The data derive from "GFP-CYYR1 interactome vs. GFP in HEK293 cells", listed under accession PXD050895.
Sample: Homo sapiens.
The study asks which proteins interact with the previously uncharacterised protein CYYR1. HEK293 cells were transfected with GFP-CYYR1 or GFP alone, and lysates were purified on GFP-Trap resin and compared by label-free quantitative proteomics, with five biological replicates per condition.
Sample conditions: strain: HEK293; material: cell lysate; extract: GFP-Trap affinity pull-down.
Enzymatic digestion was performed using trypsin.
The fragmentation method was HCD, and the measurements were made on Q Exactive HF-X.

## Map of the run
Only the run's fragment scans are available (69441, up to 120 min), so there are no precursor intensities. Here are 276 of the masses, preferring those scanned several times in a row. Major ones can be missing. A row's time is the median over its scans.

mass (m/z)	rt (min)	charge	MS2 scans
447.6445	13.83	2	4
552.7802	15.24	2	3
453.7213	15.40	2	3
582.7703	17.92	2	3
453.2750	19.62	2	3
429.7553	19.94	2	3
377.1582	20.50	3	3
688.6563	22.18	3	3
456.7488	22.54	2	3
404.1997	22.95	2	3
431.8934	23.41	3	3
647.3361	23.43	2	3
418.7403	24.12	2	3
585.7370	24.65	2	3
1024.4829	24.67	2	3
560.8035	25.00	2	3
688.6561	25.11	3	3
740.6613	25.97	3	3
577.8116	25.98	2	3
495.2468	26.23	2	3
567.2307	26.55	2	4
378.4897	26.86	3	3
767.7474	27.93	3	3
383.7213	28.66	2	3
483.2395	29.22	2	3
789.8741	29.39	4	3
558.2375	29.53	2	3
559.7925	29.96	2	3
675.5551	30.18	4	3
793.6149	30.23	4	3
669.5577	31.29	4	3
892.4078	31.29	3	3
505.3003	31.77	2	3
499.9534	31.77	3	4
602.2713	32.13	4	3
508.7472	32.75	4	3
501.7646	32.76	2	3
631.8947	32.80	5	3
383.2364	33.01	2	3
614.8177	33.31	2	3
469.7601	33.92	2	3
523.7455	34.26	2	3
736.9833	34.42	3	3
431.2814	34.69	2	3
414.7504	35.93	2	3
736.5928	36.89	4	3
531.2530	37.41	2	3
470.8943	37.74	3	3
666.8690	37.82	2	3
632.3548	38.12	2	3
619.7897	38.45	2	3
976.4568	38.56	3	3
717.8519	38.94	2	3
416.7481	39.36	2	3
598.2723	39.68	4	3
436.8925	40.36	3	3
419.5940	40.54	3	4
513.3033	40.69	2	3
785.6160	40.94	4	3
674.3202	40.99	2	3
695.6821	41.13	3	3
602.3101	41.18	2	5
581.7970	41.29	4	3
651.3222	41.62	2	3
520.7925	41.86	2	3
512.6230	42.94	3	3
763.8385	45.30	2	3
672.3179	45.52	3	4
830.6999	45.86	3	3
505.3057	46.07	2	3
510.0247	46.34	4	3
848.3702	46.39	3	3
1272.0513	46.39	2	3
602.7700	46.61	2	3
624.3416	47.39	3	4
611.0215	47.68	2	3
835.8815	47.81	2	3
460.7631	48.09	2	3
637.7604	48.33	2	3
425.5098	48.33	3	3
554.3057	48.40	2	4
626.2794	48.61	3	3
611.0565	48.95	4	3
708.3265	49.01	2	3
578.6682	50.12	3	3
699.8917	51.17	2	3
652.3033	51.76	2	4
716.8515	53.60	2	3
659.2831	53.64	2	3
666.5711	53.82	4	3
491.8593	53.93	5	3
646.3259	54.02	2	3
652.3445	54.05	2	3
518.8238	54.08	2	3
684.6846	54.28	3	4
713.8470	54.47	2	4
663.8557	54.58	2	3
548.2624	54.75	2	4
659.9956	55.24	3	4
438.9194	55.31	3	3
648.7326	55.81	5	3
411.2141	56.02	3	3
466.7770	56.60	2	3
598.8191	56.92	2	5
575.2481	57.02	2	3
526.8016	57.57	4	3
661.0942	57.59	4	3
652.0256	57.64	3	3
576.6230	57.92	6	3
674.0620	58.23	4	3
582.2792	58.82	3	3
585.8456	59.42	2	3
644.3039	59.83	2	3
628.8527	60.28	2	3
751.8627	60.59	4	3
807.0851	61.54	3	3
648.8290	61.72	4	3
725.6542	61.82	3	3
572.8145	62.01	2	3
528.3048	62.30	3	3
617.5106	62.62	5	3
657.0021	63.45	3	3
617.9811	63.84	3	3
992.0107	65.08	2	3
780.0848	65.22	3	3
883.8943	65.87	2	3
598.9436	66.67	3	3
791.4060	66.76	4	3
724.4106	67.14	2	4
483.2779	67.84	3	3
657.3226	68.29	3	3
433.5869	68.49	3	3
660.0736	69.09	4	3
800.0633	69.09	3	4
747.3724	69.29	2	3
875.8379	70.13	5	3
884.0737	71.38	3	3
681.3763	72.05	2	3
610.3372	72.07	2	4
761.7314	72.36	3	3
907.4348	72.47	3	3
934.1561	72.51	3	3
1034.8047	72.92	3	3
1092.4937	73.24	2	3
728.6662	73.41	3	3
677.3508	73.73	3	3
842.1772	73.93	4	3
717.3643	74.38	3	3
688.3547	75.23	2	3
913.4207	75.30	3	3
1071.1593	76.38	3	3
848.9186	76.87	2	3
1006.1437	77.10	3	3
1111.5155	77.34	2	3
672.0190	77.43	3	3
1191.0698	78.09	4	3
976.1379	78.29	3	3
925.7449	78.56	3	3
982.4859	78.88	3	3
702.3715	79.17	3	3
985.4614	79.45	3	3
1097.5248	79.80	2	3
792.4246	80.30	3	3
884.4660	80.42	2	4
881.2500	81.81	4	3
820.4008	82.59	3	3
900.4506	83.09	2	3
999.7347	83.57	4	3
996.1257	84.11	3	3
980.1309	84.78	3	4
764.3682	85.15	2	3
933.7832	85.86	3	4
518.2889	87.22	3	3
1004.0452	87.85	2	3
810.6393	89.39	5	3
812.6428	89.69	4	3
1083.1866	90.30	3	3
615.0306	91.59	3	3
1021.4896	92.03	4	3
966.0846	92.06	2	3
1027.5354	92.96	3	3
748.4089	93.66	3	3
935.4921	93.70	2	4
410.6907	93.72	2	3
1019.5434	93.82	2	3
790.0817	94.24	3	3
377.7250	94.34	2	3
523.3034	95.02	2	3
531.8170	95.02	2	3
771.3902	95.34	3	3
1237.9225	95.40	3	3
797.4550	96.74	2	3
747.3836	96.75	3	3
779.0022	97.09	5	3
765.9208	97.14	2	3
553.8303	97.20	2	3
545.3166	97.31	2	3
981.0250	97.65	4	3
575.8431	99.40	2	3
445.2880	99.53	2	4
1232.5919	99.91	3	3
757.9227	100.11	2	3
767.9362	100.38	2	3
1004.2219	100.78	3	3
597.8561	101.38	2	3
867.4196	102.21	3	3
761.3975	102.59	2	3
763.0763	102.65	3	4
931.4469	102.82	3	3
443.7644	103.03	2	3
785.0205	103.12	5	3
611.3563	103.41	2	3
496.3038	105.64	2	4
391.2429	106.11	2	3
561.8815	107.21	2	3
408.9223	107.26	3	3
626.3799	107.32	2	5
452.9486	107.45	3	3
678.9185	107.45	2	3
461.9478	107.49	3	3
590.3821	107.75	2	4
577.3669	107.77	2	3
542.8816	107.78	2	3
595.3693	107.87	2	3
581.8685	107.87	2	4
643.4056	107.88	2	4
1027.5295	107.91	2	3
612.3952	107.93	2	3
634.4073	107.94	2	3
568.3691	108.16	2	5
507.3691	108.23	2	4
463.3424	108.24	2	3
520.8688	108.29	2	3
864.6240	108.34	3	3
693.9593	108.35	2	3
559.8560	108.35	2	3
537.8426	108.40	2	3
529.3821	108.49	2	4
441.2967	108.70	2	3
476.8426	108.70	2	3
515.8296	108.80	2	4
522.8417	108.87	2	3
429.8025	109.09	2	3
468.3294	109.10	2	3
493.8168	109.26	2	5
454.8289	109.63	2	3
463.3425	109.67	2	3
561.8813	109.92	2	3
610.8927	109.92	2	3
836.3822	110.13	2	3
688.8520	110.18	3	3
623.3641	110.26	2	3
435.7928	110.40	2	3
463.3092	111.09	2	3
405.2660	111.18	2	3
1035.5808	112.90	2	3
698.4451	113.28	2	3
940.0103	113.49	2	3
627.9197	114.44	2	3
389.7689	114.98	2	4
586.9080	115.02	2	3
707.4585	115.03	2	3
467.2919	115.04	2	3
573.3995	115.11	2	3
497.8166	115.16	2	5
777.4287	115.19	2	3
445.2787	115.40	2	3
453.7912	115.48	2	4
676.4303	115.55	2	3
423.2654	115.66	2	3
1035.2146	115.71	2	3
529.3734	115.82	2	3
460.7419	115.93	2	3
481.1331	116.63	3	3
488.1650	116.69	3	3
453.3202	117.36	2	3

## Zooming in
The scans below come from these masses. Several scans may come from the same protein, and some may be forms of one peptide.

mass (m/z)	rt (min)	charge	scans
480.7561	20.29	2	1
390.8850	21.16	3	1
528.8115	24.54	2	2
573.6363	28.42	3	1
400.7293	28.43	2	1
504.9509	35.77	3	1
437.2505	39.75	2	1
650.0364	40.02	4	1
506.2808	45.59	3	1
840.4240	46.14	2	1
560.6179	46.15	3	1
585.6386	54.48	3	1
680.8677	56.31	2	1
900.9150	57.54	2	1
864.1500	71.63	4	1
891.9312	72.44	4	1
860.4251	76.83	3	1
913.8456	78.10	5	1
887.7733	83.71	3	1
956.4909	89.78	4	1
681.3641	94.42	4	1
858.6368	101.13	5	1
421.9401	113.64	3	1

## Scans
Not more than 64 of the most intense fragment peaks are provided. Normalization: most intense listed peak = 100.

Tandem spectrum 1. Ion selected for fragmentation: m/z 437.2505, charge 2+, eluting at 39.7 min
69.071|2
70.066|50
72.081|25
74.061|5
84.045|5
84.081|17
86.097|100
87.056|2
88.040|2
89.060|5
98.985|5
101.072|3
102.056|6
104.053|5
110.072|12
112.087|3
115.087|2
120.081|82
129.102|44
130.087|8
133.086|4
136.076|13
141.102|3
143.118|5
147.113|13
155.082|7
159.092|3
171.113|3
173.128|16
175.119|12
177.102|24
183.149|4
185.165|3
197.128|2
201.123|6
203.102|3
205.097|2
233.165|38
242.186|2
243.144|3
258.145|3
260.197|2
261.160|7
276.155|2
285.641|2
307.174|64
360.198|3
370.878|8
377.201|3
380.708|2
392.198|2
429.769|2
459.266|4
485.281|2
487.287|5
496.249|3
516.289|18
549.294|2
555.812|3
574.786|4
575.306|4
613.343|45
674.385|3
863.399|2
Peak identities: 86.10 imm(L/I); 120.08 imm(F); 307.17 y6++; 70.07 imm(P); 613.34 y6+; 233.17 a2+; 72.08 imm(V); 516.29 y5+; 175.12 y1+; 155.08 internal PG; 261.16 b2+; 459.27 y4+; 360.20 y3+; 112.09 imm(R-NH3); 87.06 imm(N); 380.71 y7++
ID: IFPGVNAR
Est. probability: 99%
Lower-ranked matches: -

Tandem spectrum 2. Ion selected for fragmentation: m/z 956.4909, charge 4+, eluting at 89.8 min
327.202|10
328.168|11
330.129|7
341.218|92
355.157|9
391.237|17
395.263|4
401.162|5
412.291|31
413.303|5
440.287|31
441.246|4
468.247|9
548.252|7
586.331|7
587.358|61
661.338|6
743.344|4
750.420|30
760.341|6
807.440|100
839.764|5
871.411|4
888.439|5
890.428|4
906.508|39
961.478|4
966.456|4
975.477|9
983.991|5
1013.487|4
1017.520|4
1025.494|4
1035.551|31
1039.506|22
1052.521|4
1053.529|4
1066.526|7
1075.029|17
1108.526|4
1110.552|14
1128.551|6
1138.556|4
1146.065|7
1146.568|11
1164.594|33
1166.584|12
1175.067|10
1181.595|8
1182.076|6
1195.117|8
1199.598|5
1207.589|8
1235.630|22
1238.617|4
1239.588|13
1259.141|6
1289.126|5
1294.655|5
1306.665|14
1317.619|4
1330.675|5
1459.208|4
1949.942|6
Peak identities: 807.44 y7+; 341.22 b3+; 587.36 y5+; 906.51 y8+; 1164.59 y10+; 1035.55 y9+; 440.29 b4+; 412.29 a4+; 750.42 y6+; 1235.63 y11+; 391.24 y3+; 1306.67 y12+; 328.17 internal PVM; 327.20 internal LNV; 355.16 internal PQE; 468.25 internal PQEL; 1195.12 b21++; 330.13 internal DVD; 1128.55 y30+++; 1259.14 b22++; 1199.60 y32+++; 839.76 b22+++; 1294.66 b23++; 1053.53 y28+++; 1459.21 b26++
ID: ILNVPQELYEKGYVKDVDDGLQAAEEVGYPVMIK
Est. probability: 90%
Lower-ranked matches: -

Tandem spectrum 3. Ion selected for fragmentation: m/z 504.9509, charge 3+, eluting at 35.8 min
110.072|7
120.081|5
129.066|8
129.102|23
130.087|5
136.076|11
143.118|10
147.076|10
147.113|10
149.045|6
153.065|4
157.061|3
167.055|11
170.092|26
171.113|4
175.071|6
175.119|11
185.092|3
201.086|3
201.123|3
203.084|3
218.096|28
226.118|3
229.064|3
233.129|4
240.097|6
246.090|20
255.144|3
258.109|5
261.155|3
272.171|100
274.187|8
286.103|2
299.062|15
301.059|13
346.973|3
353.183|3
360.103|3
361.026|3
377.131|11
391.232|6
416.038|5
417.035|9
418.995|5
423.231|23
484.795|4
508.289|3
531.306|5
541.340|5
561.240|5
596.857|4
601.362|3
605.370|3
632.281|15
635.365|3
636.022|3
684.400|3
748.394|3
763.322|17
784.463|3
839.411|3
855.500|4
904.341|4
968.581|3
Peak identities: 129.10 y1-H2O+; 147.08 a2+; 147.11 y1+; 110.07 imm(H); 175.07 b2+; 130.09 y1-NH3+; 541.34 y10++; 484.80 y9++; 855.50 y8+; 596.86 y11-NH3++; 157.06 b2-H2O+; 605.37 y11++; 968.58 y9+; 784.46 y7+; 286.10 b3-H2O+
ID: SSEQILATLKGHTK
Est. probability: 90%
Lower-ranked matches: -
Likely co-fragmented peptide: NMMAACDPR (2+), giving 175.12 y1+; 246.09 b2+; 272.17 y2+; 377.13 b3+; 561.24 y5+; 632.28 y6+; 763.32 y7+

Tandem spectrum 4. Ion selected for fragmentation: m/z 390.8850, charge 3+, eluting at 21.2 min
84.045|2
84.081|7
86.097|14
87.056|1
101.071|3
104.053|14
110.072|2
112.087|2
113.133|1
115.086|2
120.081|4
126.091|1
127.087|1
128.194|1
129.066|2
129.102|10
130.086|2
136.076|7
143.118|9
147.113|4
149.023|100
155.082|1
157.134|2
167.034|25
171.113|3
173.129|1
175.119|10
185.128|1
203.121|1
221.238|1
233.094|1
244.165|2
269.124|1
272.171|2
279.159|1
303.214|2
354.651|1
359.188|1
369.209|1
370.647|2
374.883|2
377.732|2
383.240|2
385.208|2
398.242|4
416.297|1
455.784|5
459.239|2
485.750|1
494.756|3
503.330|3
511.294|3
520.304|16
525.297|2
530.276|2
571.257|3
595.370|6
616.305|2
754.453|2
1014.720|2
Peak identities: 520.30 y9++; 86.10 imm(L/I); 104.05 imm(M); 175.12 y1+; 84.08 imm(K-NH3); 455.78 y8++; 503.33 y4+; 511.29 y9-H2O++; 385.21 prec-NH3+++; 112.09 imm(R-NH3); 84.05 imm(E-H2O); 754.45 y7+; 377.73 y7++; 303.21 y2+; 416.30 y3+; 233.09 a2+
ID: MERPGPSLKR
Est. probability: 99%
Lower-ranked matches: -

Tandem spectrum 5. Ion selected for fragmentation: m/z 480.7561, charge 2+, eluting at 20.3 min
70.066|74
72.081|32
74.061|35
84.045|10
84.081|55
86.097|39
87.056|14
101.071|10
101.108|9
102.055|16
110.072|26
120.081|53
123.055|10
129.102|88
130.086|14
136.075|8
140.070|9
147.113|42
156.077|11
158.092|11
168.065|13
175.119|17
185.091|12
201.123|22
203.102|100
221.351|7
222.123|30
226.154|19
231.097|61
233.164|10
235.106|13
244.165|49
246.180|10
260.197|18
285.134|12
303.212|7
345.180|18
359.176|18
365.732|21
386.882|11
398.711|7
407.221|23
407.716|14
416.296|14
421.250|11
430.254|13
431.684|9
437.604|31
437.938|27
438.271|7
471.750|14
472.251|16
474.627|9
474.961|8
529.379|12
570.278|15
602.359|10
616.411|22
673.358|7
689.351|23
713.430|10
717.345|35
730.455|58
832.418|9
Peak identities: 129.10 y1-H2O+; 70.07 imm(P); 84.08 imm(K-NH3); 120.08 imm(F); 244.17 y2+; 147.11 y1+; 717.35 b5+; 110.07 imm(H); 407.22 y6++; 689.35 a5+; 226.15 y2-H2O+; 359.18 b5++; 102.06 imm(E); 472.25 prec-H2O++ M+1; 570.28 b4+; 471.75 prec-H2O++; 130.09 y1-NH3+; 285.13 b2+; 84.05 imm(E-H2O); 101.11 imm(K); 398.71 y6-NH3++
ID: FHREFPK
Est. probability: 99%
Lower-ranked matches: -

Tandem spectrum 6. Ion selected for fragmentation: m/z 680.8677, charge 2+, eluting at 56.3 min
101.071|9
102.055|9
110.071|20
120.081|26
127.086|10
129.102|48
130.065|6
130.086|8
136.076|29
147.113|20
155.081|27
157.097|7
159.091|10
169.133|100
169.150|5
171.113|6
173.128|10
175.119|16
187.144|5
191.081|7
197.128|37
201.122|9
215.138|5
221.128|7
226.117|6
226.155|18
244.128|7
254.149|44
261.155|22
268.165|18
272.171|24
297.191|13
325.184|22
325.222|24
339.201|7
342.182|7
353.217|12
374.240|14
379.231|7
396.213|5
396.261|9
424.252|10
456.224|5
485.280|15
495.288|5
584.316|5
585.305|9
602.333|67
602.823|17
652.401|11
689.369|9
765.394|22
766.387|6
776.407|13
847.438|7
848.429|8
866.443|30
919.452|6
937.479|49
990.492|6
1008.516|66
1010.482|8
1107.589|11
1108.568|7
Peak identities: 169.13 internal PV-CO; 602.33 y5+; 1008.52 y9+; 937.48 y8+; 129.10 a2+; 254.15 b3+; 197.13 internal PV; 866.44 y7+; 136.08 imm(Y); 155.08 internal GP; 325.22 a4+; 325.18 internal GPVA; 261.16 y2+; 765.39 y6+; 147.11 y1+; 268.17 internal PVA; 226.16 a3+; 602.82 y11++; 374.24 y3+; 353.22 b4+; 1107.59 y10+; 424.25 b5+; 127.09 internal GP-CO; 396.26 a5+; 585.31 y5-NH3+; 130.09 y1-NH3+; 848.43 y7-H2O+; 339.20 internal PVAA; 342.18 internal PML; 157.10 b2+; 244.13 y2-NH3+; 171.11 internal VA; 456.22 internal PMLN; 495.29 b6+
ID: VGPVAATYPMLNK
Est. probability: 99%
Lower-ranked matches: -

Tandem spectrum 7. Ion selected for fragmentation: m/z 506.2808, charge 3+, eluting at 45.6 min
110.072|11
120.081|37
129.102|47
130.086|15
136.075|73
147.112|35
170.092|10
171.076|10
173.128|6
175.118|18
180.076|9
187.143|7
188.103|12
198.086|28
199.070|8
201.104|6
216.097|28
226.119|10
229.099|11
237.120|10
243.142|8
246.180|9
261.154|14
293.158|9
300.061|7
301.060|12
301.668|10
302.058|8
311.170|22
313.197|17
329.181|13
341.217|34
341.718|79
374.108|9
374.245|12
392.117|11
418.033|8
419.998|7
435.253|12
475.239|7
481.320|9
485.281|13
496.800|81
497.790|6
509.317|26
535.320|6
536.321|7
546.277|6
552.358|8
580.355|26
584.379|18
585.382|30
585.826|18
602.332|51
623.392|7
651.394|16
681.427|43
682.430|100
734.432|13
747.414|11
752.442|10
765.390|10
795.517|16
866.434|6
Against scan 6, this peptide measures about 156.10 Da heavier. Shared peaks include that scan's y1+, y2+, y3+, y5+, y6+ and y7+. Moved by the same mass: that scan's b2+ to 313.20 (b3+ here), b4+ to 509.32 (b5+ here), b5+ to 580.36 (b6+ here), b6+ to 651.39 (b7+ here).
Peak identities: 136.08 imm(Y); 602.33 y5+; 129.10 y1-H2O+; 120.08 b2-NH3++; 147.11 y1+; 580.36 b6+; 509.32 b5+; 313.20 b3+; 651.39 b7+; 130.09 y1-NH3+; 261.15 y2+; 734.43 b8-H2O+; 374.25 y3+; 301.67 y5++; 752.44 b8+; 765.39 y6+; 293.16 y5-NH3++; 481.32 a5+; 552.36 a6+; 243.14 y2-H2O+; 866.43 y7+
ID: RVGPVAATYPMLNK
Est. probability: 99%
Lower-ranked matches: -

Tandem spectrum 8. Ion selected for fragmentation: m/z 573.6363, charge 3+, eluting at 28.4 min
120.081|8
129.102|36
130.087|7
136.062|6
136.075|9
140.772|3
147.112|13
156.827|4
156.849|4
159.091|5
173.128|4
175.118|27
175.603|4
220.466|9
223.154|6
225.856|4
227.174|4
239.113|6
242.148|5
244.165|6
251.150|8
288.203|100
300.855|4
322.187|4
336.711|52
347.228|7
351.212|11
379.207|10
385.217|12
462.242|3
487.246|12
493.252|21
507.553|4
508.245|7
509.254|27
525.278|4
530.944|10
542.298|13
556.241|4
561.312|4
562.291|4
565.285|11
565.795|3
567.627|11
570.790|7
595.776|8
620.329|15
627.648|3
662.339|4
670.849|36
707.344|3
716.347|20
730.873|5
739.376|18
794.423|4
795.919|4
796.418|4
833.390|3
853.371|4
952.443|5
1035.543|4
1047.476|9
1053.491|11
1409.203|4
Peak identities: 288.20 y2+; 336.71 y5++; 670.85 y11++; 175.12 y1+; 493.25 y12+++; 716.35 b13++; 739.38 y12++; 620.33 y10++; 542.30 y4-NH3+; 385.22 y3-H2O+; 351.21 a4+; 567.63 prec-H2O+++; 530.94 y13+++; 379.21 b4+; 1047.48 b10+; 251.15 internal LH; 570.79 y9++; 239.11 internal HT; 223.15 internal LH-CO; 730.87 y12-NH3++; 242.15 b3+; 796.42 y13++ M+1; 561.31 b6-H2O+; 1035.54 y8-H2O+; 662.34 y11-NH3++; 322.19 internal ALH; 795.92 y13++; 707.34 b13-H2O++; 462.24 b5-H2O+
ID: GALHTVSHEDIRDIR
Est. probability: 99%
Lower-ranked matches: -

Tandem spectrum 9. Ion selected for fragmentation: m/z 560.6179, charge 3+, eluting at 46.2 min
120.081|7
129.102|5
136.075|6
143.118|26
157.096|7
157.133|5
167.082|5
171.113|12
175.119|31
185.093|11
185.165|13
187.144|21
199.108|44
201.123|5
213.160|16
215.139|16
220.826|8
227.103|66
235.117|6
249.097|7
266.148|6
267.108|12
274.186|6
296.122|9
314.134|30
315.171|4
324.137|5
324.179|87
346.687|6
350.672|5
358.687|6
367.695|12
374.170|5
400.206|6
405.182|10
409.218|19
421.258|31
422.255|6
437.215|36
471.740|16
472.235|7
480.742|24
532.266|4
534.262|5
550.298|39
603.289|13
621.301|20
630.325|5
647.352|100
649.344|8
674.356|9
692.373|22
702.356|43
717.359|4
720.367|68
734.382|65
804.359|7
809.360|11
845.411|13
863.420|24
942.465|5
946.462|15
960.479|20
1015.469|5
Peak identities: 647.35 y5+; 324.18 y5++; 720.37 b7+; 227.10 internal PE; 734.38 y6+; 199.11 internal PE-CO; 702.36 b7-H2O+; 550.30 y4+; 437.22 b4+; 175.12 y1+; 421.26 y3+; 314.13 internal PES; 143.12 a2+; 863.42 y7+; 480.74 y8++; 692.37 a7+; 621.30 b6+; 960.48 y8+; 409.22 b8++; 471.74 y8-H2O++; 946.46 b9+; 845.41 y7-H2O+; 603.29 b6-H2O+; 267.11 internal EH; 171.11 b2+; 367.70 y6++; 185.09 internal PS; 296.12 internal PES-H2O; 157.10 internal PS-CO; 249.10 internal EH-H2O; 120.08 imm(F); 400.21 b8-H2O++; 274.19 y2+; 358.69 y6-H2O++; 235.12 internal HP; 942.47 y8-H2O+; 534.26 b5+; 167.08 internal PS-H2O; 374.17 internal PEF; 630.33 y5-NH3+; 717.36 y6-NH3+; 315.17 y5-H2O++
ID: AVEHPSVPESPEFVR
Est. probability: 99%
Lower-ranked matches: -

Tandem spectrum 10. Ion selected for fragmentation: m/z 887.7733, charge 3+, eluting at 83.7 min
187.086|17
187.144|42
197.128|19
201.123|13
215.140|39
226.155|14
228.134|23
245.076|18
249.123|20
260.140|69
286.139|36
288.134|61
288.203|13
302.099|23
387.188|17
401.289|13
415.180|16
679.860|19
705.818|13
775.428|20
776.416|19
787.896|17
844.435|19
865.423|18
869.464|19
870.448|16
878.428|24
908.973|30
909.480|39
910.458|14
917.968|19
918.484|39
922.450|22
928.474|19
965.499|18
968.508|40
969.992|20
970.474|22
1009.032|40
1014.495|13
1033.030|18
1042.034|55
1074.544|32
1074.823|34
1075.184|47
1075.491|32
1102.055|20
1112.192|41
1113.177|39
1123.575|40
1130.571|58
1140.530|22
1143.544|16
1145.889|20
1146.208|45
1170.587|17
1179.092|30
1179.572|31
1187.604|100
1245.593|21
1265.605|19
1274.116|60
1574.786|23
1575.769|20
Peak identities: 1187.60 y22++; 260.14 a2+; 288.13 b2+; 1130.57 y21++; 1009.03 y18++; 909.48 y16++ M+1; 908.97 y16++; 1179.09 y22-NH3++; 1245.59 b12+; 1102.06 y20++; 775.43 y6+; 965.50 y17++; 387.19 internal GESL
ID: TWNGGESLSLAEVANELDTETLRR
Est. probability: 90%
Lower-ranked matches: -

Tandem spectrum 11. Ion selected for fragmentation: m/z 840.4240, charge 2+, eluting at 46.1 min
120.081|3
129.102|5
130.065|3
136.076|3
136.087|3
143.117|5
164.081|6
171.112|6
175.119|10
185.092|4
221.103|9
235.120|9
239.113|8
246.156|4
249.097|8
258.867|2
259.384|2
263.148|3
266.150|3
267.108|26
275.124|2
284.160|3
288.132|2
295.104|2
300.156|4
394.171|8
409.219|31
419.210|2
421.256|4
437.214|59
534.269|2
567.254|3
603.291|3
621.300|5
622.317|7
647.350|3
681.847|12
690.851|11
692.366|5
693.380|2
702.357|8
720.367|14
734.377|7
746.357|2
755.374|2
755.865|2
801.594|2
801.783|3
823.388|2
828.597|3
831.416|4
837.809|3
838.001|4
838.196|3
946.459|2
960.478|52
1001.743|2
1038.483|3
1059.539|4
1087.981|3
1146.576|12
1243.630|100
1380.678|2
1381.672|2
The same neutral mass as scan 9, at another charge and at about the same time. The peaks in common include that scan's b7+, b8++, b9+, y1+, y3+, y5+, y6+ and y8+.
Peak identities: 1243.63 y11+; 437.21 b4+; 960.48 y8+; 409.22 b8++; 267.11 internal EH; 720.37 b7+; 681.85 y12-H2O++; 1146.58 y10+; 690.85 y12++; 175.12 y1+; 235.12 internal HP; 702.36 b7-H2O+; 239.11 internal EH-CO; 249.10 internal EH-H2O; 734.38 y6+; 622.32 y11++; 171.11 b2+; 143.12 a2+; 621.30 b6+; 831.42 prec-H2O++; 421.26 y3+; 300.16 b3+; 185.09 internal PS; 1059.54 y9+; 120.08 imm(F); 266.15 internal PSV-H2O; 647.35 y5+; 284.16 internal PSV; 603.29 b6-H2O+; 1381.67 y12+ M+1; 946.46 b9+; 1380.68 y12+; 746.36 y13-H2O++; 534.27 b5+; 755.37 y13++; 419.21 b4-H2O+
ID: AVEHPSVPESPEFVR
Est. probability: 99%
Lower-ranked matches: -

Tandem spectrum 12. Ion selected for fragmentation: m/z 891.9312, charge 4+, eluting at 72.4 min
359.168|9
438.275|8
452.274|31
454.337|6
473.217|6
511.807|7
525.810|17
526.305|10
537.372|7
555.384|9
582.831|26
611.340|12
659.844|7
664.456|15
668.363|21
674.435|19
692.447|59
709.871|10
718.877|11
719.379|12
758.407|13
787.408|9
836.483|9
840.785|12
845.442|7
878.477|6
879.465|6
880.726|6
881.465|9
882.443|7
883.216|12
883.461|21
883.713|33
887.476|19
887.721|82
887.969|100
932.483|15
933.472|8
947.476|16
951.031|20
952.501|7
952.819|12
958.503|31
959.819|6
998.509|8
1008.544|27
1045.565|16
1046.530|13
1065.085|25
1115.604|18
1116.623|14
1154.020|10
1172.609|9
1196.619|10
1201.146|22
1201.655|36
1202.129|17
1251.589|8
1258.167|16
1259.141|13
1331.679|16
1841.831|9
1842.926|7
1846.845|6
Peak identities: 1154.02 y22++; 787.41 b7+; 998.51 b9+
ID: SSLKEIEPNLFADEDSPVHGDILEFHGPEGTGK
Est. probability: 45%
Lower-ranked matches: APGARGPGPEGGGGGSYFSGQGSDTGASLKLASSELER (15%); HQTTHGQTGDTTEHGHPSHGQTIQTGSRTTGRR (5%)

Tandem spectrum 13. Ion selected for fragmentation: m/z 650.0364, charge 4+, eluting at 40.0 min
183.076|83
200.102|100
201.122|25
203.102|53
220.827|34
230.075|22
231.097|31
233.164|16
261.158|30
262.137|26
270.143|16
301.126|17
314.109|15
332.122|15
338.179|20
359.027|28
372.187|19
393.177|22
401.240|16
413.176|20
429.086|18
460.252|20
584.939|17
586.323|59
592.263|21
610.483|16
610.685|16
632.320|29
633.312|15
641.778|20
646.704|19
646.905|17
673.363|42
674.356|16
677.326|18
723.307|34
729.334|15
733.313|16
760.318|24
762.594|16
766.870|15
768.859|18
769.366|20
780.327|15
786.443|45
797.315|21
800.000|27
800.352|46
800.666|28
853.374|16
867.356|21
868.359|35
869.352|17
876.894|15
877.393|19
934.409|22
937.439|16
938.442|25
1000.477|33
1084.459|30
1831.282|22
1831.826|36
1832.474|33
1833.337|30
Peak identities: 200.10 b2+; 183.08 b2-NH3+; 723.31 y18+++; 1084.46 y18++; 800.00 y20+++; 262.14 y2+; 393.18 y3+; 934.41 y15++; 769.37 y12++ M+1; 877.39 y14++ M+1; 768.86 y12++; 584.94 y14+++; 876.89 y14++
ID: AQTEGNEDSEGKEQRWEMVMDK
Est. probability: 90%
Lower-ranked matches: -

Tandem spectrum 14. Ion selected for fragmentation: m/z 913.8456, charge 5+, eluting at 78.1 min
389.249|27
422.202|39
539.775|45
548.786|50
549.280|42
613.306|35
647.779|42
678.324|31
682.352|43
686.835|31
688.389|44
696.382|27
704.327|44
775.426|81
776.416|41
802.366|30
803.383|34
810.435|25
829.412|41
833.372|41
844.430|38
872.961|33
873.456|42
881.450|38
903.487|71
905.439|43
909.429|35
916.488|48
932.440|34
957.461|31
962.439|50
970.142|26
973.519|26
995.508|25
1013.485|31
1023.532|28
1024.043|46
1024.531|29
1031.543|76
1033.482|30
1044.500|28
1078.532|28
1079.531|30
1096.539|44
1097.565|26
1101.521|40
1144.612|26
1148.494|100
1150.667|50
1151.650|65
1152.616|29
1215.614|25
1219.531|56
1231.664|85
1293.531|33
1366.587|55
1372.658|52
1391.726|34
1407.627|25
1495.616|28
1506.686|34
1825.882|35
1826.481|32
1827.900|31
Peak identities: none made
ID: none found

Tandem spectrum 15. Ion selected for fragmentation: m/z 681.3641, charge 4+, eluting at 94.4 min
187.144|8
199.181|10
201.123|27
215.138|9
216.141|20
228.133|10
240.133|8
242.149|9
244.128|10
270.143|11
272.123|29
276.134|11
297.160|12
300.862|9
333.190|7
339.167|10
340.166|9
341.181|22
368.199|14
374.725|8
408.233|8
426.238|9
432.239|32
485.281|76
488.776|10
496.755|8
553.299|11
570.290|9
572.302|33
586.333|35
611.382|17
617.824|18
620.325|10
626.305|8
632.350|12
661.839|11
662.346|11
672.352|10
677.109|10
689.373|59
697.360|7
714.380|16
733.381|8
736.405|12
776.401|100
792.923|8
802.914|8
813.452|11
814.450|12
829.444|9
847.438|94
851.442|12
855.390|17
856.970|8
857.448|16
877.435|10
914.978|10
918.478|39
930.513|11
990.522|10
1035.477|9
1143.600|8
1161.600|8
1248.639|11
Peak identities: 432.24 b7++; 617.82 b10++; 611.38 b5+; 553.30 b9++; 877.44 y7+; 488.78 b8++; 677.11 prec-NH3++++; 914.98 b15-NH3++; 990.52 y8+; 374.73 b6++; 802.91 b13++; 333.19 y2+
ID: IRDILHDLEEIQEKLQESVTWK
Est. probability: 90%
Lower-ranked matches: -

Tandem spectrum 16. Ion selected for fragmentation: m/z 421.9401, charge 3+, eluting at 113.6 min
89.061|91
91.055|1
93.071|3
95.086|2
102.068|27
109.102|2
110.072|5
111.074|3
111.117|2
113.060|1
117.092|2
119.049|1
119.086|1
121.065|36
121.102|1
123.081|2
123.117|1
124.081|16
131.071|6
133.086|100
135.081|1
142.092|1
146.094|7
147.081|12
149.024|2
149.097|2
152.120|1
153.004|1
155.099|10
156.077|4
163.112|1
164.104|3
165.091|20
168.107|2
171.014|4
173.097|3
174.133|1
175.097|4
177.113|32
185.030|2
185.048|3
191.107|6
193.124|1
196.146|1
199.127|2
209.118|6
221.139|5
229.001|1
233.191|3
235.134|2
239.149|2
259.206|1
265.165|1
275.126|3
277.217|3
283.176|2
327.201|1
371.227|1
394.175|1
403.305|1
Peak identities: none made
ID: unidentified

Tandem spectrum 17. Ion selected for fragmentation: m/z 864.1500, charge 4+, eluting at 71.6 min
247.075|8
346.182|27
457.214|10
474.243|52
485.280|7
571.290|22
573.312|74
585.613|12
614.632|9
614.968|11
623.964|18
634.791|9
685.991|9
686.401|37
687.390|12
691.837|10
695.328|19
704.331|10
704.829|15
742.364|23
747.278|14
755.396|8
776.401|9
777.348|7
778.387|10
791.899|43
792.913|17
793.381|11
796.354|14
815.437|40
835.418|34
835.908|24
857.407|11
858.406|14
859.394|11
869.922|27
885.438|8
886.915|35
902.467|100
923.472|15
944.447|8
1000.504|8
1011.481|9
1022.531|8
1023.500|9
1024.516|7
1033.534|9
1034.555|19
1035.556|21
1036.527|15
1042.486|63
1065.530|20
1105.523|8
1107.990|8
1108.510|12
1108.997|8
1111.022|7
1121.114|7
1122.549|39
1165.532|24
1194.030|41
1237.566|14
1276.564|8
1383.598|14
Peak identities: 902.47 y8+; 573.31 y5+; 474.24 y4+; 791.90 b16++; 815.44 y7+; 1122.55 y10+; 686.40 y6+; 886.92 b18++; 835.42 b17++; 346.18 y3+; 742.36 b15++; 571.29 b11++; 1065.53 y9+; 623.96 b19+++; 1237.57 y11+; 1108.51 y21++; 457.21 b4+; 691.84 b14++; 247.08 internal MD; 1109.00 b22++; 1105.52 y10-NH3+; 885.44 y8-NH3+; 1276.56 b25++
ID: NARDEGATGLRPSGTVSCPICMDGYSEIVQNGR
Est. probability: 99%
Lower-ranked matches: -

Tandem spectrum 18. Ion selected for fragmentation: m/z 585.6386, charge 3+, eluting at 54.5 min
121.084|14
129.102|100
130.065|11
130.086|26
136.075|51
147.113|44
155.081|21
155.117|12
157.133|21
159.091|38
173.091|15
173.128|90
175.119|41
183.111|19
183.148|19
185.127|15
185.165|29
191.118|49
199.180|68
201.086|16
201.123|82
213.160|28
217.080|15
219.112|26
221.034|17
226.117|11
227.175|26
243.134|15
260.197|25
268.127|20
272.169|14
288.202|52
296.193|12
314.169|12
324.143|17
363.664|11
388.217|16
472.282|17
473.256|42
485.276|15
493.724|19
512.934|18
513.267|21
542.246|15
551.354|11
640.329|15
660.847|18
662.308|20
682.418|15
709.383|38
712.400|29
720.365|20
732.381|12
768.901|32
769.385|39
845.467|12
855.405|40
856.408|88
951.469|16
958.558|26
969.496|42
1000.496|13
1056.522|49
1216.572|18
Peak identities: 129.10 y1-H2O+; 136.08 imm(Y); 191.12 a2+; 147.11 y1+; 159.09 imm(W); 768.90 y13++; 219.11 b2+; 130.09 y1-NH3+; 260.20 y2+; 513.27 y13+++ M+1; 512.93 y13+++; 551.35 y5+
ID: FAPGWNRDYPPPPLK
Est. probability: 90%
Lower-ranked matches: -

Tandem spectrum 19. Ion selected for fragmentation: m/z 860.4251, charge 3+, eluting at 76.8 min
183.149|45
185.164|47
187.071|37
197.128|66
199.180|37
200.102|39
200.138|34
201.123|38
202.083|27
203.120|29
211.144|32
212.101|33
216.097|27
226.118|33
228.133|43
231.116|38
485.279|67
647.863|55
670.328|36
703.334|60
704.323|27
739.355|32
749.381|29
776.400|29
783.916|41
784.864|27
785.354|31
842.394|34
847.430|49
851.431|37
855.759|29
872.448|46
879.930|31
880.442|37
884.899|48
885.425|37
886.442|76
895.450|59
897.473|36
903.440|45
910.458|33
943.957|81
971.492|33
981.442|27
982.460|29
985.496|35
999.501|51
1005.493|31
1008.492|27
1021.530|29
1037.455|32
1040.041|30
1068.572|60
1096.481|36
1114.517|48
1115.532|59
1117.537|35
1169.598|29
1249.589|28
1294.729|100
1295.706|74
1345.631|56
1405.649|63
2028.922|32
Peak identities: 1294.73 y11+; 886.44 y7+; 647.86 y11++; 783.92 y14++; 897.47 y16++; 1021.53 y18++; 749.38 y6+
ID: TSDSM[Oxidation]TFNLNSAPVVLHQEFLGR
Est. probability: 90%
Lower-ranked matches: -

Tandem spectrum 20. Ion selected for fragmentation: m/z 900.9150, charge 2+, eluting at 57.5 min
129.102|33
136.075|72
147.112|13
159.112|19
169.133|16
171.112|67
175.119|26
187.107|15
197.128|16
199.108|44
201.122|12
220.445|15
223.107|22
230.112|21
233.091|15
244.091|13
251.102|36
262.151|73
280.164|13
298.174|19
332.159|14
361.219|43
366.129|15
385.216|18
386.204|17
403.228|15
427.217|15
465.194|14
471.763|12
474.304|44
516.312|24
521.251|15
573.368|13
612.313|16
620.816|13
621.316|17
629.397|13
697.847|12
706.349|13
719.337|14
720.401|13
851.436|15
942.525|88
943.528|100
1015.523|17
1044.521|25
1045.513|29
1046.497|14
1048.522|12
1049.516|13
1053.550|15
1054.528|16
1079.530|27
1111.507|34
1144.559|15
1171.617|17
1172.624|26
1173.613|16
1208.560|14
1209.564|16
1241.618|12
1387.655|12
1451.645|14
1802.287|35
Peak identities: 262.15 y2+; 136.08 imm(Y); 474.30 y4+; 361.22 y3+; 251.10 b2+; 1079.53 y9+; 175.12 y1+; 223.11 a2+; 1015.52 y9-CH4SO+; 1209.56 y10+ M+1; 233.09 b2-H2O+; 851.44 y7+; 465.19 b4+; 1451.65 y12+; 1208.56 y10+; 332.16 b3-H2O+; 720.40 y6+; 573.37 y5+; 1387.66 y12-CH4SO+
ID: YSVDQENNMM[Oxidation]VLVSR
Est. probability: 95%
Lower-ranked matches: YSVDQENNM[Oxidation]MVLVSR (5%)
Likely co-fragmented peptide: TPPTANHPVEPVTSVTQPSELLQQK (3+), giving 147.11 y1+; 199.11 b2+; 403.23 y3+; 516.31 y4+; 629.40 y5+; 942.53 y8+; 1171.62 y10+

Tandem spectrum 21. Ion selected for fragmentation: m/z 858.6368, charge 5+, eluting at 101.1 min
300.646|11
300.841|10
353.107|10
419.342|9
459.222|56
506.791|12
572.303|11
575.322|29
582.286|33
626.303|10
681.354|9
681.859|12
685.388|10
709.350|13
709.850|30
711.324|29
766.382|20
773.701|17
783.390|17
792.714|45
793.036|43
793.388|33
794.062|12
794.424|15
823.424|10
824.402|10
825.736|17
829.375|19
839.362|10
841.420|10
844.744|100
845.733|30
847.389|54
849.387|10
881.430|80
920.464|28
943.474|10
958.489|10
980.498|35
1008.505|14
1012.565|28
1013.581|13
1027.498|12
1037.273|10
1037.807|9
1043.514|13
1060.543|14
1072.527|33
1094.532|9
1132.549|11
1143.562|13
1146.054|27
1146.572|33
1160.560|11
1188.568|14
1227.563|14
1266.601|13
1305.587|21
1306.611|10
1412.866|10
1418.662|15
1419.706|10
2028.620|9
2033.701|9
Peak identities: 844.74 y23+++; 459.22 internal PVFD; 847.39 b8+; 792.71 y21+++; 575.32 y9++; 1012.57 y8+; 1305.59 b12+; 829.38 b8-H2O+; 773.70 y20+++; 825.74 y22+++; 1418.66 b13+; 1188.57 y21++; 1043.51 b10+; 1266.60 y23++; 506.79 y8++; 681.86 y11++ M+1; 572.30 internal PVFDL; 685.39 internal PVFDLL; 681.35 y11++
ID: QAFQGDSIPVFDLLILGVGPDGHTCSLFPDHPLLQEREK
Est. probability: 90%
Lower-ranked matches: -

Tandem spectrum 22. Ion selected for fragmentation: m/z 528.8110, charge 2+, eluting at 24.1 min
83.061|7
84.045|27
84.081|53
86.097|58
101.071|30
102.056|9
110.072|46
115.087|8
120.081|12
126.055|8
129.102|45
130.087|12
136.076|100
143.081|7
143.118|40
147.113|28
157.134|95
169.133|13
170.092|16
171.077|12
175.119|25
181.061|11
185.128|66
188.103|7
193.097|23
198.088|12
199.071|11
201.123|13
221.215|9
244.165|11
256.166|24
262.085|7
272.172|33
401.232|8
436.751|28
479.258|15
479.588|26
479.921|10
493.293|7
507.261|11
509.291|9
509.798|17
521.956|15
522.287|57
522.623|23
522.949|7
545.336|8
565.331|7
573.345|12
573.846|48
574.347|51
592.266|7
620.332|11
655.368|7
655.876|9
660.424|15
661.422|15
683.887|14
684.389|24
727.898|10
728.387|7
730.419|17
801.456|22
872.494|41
Peak identities: 157.13 a2+; 185.13 b2+; 86.10 imm(L/I); 84.08 imm(K-NH3); 129.10 y1-H2O+; 872.49 y8+; 101.07 imm(Q); 436.75 y8++; 147.11 y1+; 84.05 imm(Q-NH3); 256.17 b3+; 801.46 y7+; 730.42 y6+; 130.09 y1-NH3+; 401.23 y7++; 493.29 y9++
ID: ALAAADRLQK
Est. probability: 99%
Lower-ranked matches: -

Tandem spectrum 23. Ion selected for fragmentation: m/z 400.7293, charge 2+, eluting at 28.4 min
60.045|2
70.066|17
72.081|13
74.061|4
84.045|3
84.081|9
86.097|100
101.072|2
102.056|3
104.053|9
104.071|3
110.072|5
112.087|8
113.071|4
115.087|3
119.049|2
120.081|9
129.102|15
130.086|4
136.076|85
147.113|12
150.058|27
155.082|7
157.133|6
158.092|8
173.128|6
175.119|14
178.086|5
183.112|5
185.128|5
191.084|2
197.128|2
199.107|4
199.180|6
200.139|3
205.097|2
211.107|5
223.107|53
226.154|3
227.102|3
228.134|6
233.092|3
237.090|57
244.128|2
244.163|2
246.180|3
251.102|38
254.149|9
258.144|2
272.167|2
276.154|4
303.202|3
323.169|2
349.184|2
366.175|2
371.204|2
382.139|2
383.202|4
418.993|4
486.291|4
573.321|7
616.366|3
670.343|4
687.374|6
Peak identities: 86.10 imm(L/I); 70.07 imm(P); 129.10 y1-H2O+; 147.11 y1+; 84.08 imm(K-NH3); 573.32 y5+; 228.13 b2+; 687.37 y6+; 211.11 b2-NH3+; 130.09 y1-NH3+; 486.29 y4+; 670.34 y6-NH3+; 276.15 y2+; 84.05 imm(E-H2O); 200.14 a2+; 102.06 imm(E); 258.14 y2-H2O+; 60.05 imm(S)
ID: LNSPLEK
Est. probability: 95%
Lower-ranked matches: -

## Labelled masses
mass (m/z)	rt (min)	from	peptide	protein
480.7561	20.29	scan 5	FHREFPK	ACACA
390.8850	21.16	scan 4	MERPGPSLKR	ISYNA1
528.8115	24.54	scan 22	ALAAADRLQK	ATG7
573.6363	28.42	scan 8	GALHTVSHEDIRDIR	PPFIA1
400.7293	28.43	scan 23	LNSPLEK	BRIP1
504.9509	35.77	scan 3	SSEQILATLKGHTK	PRPF19
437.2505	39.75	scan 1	IFPGVNAR	ATG7
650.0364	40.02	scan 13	AQTEGNEDSEGKEQRWEMVMDK	STARD7
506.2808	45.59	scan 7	RVGPVAATYPMLNK	ISYNA1
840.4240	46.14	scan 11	AVEHPSVPESPEFVR	STARD7
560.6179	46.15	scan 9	AVEHPSVPESPEFVR	STARD7
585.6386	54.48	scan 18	FAPGWNRDYPPPPLK	RBM6
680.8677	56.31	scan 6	VGPVAATYPMLNK	ISYNA1
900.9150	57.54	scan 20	YSVDQENNMM[Oxidation]VLVSR (site uncertain)	STARD7
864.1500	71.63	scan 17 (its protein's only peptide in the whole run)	NARDEGATGLRPSGTVSCPICMDGYSEIVQNGR	RNF4 (rests on one peptide)
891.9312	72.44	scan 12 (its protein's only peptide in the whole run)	SSLKEIEPNLFADEDSPVHGDILEFHGPEGTGK (only a guess)	XRCC2, if the peptide is right (rests on one peptide)
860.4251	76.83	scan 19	TSDSM[Oxidation]TFNLNSAPVVLHQEFLGR	PDSS2
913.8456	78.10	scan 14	unknown	-
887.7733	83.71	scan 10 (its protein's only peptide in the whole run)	TWNGGESLSLAEVANELDTETLRR	TRMT44 (rests on one peptide)
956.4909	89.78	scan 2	ILNVPQELYEKGYVKDVDDGLQAAEEVGYPVMIK	ACACA
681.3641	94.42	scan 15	IRDILHDLEEIQEKLQESVTWK	RNF135
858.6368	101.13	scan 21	QAFQGDSIPVFDLLILGVGPDGHTCSLFPDHPLLQEREK	PGLS
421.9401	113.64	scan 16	unknown	-

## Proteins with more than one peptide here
- Scans 1 and 22: 2 peptides of Ubiquitin-like modifier-activating enzyme ATG7 (ATG7, O95352). These scans cover residues 414-431 of its 703 residues.
- Scans 2 and 5: 2 peptides of Acetyl-CoA carboxylase 1 (ACACA, Q13085). These scans cover residues 278-311 and 1348-1354 of its 2346 residues.
- Scans 4, 6 and 7: 3 peptides of Inositol-3-phosphate synthase 1 (ISYNA1, Q9NPH2). These scans cover residues 508-530 of its 558 residues.
- Scans 9, 11, 13 and 20: 3 peptides of StAR-related lipid transfer protein 7, mitochondrial (STARD7, Q9NQZ5). These scans cover residues 126-147 and 234-263 of its 370 residues.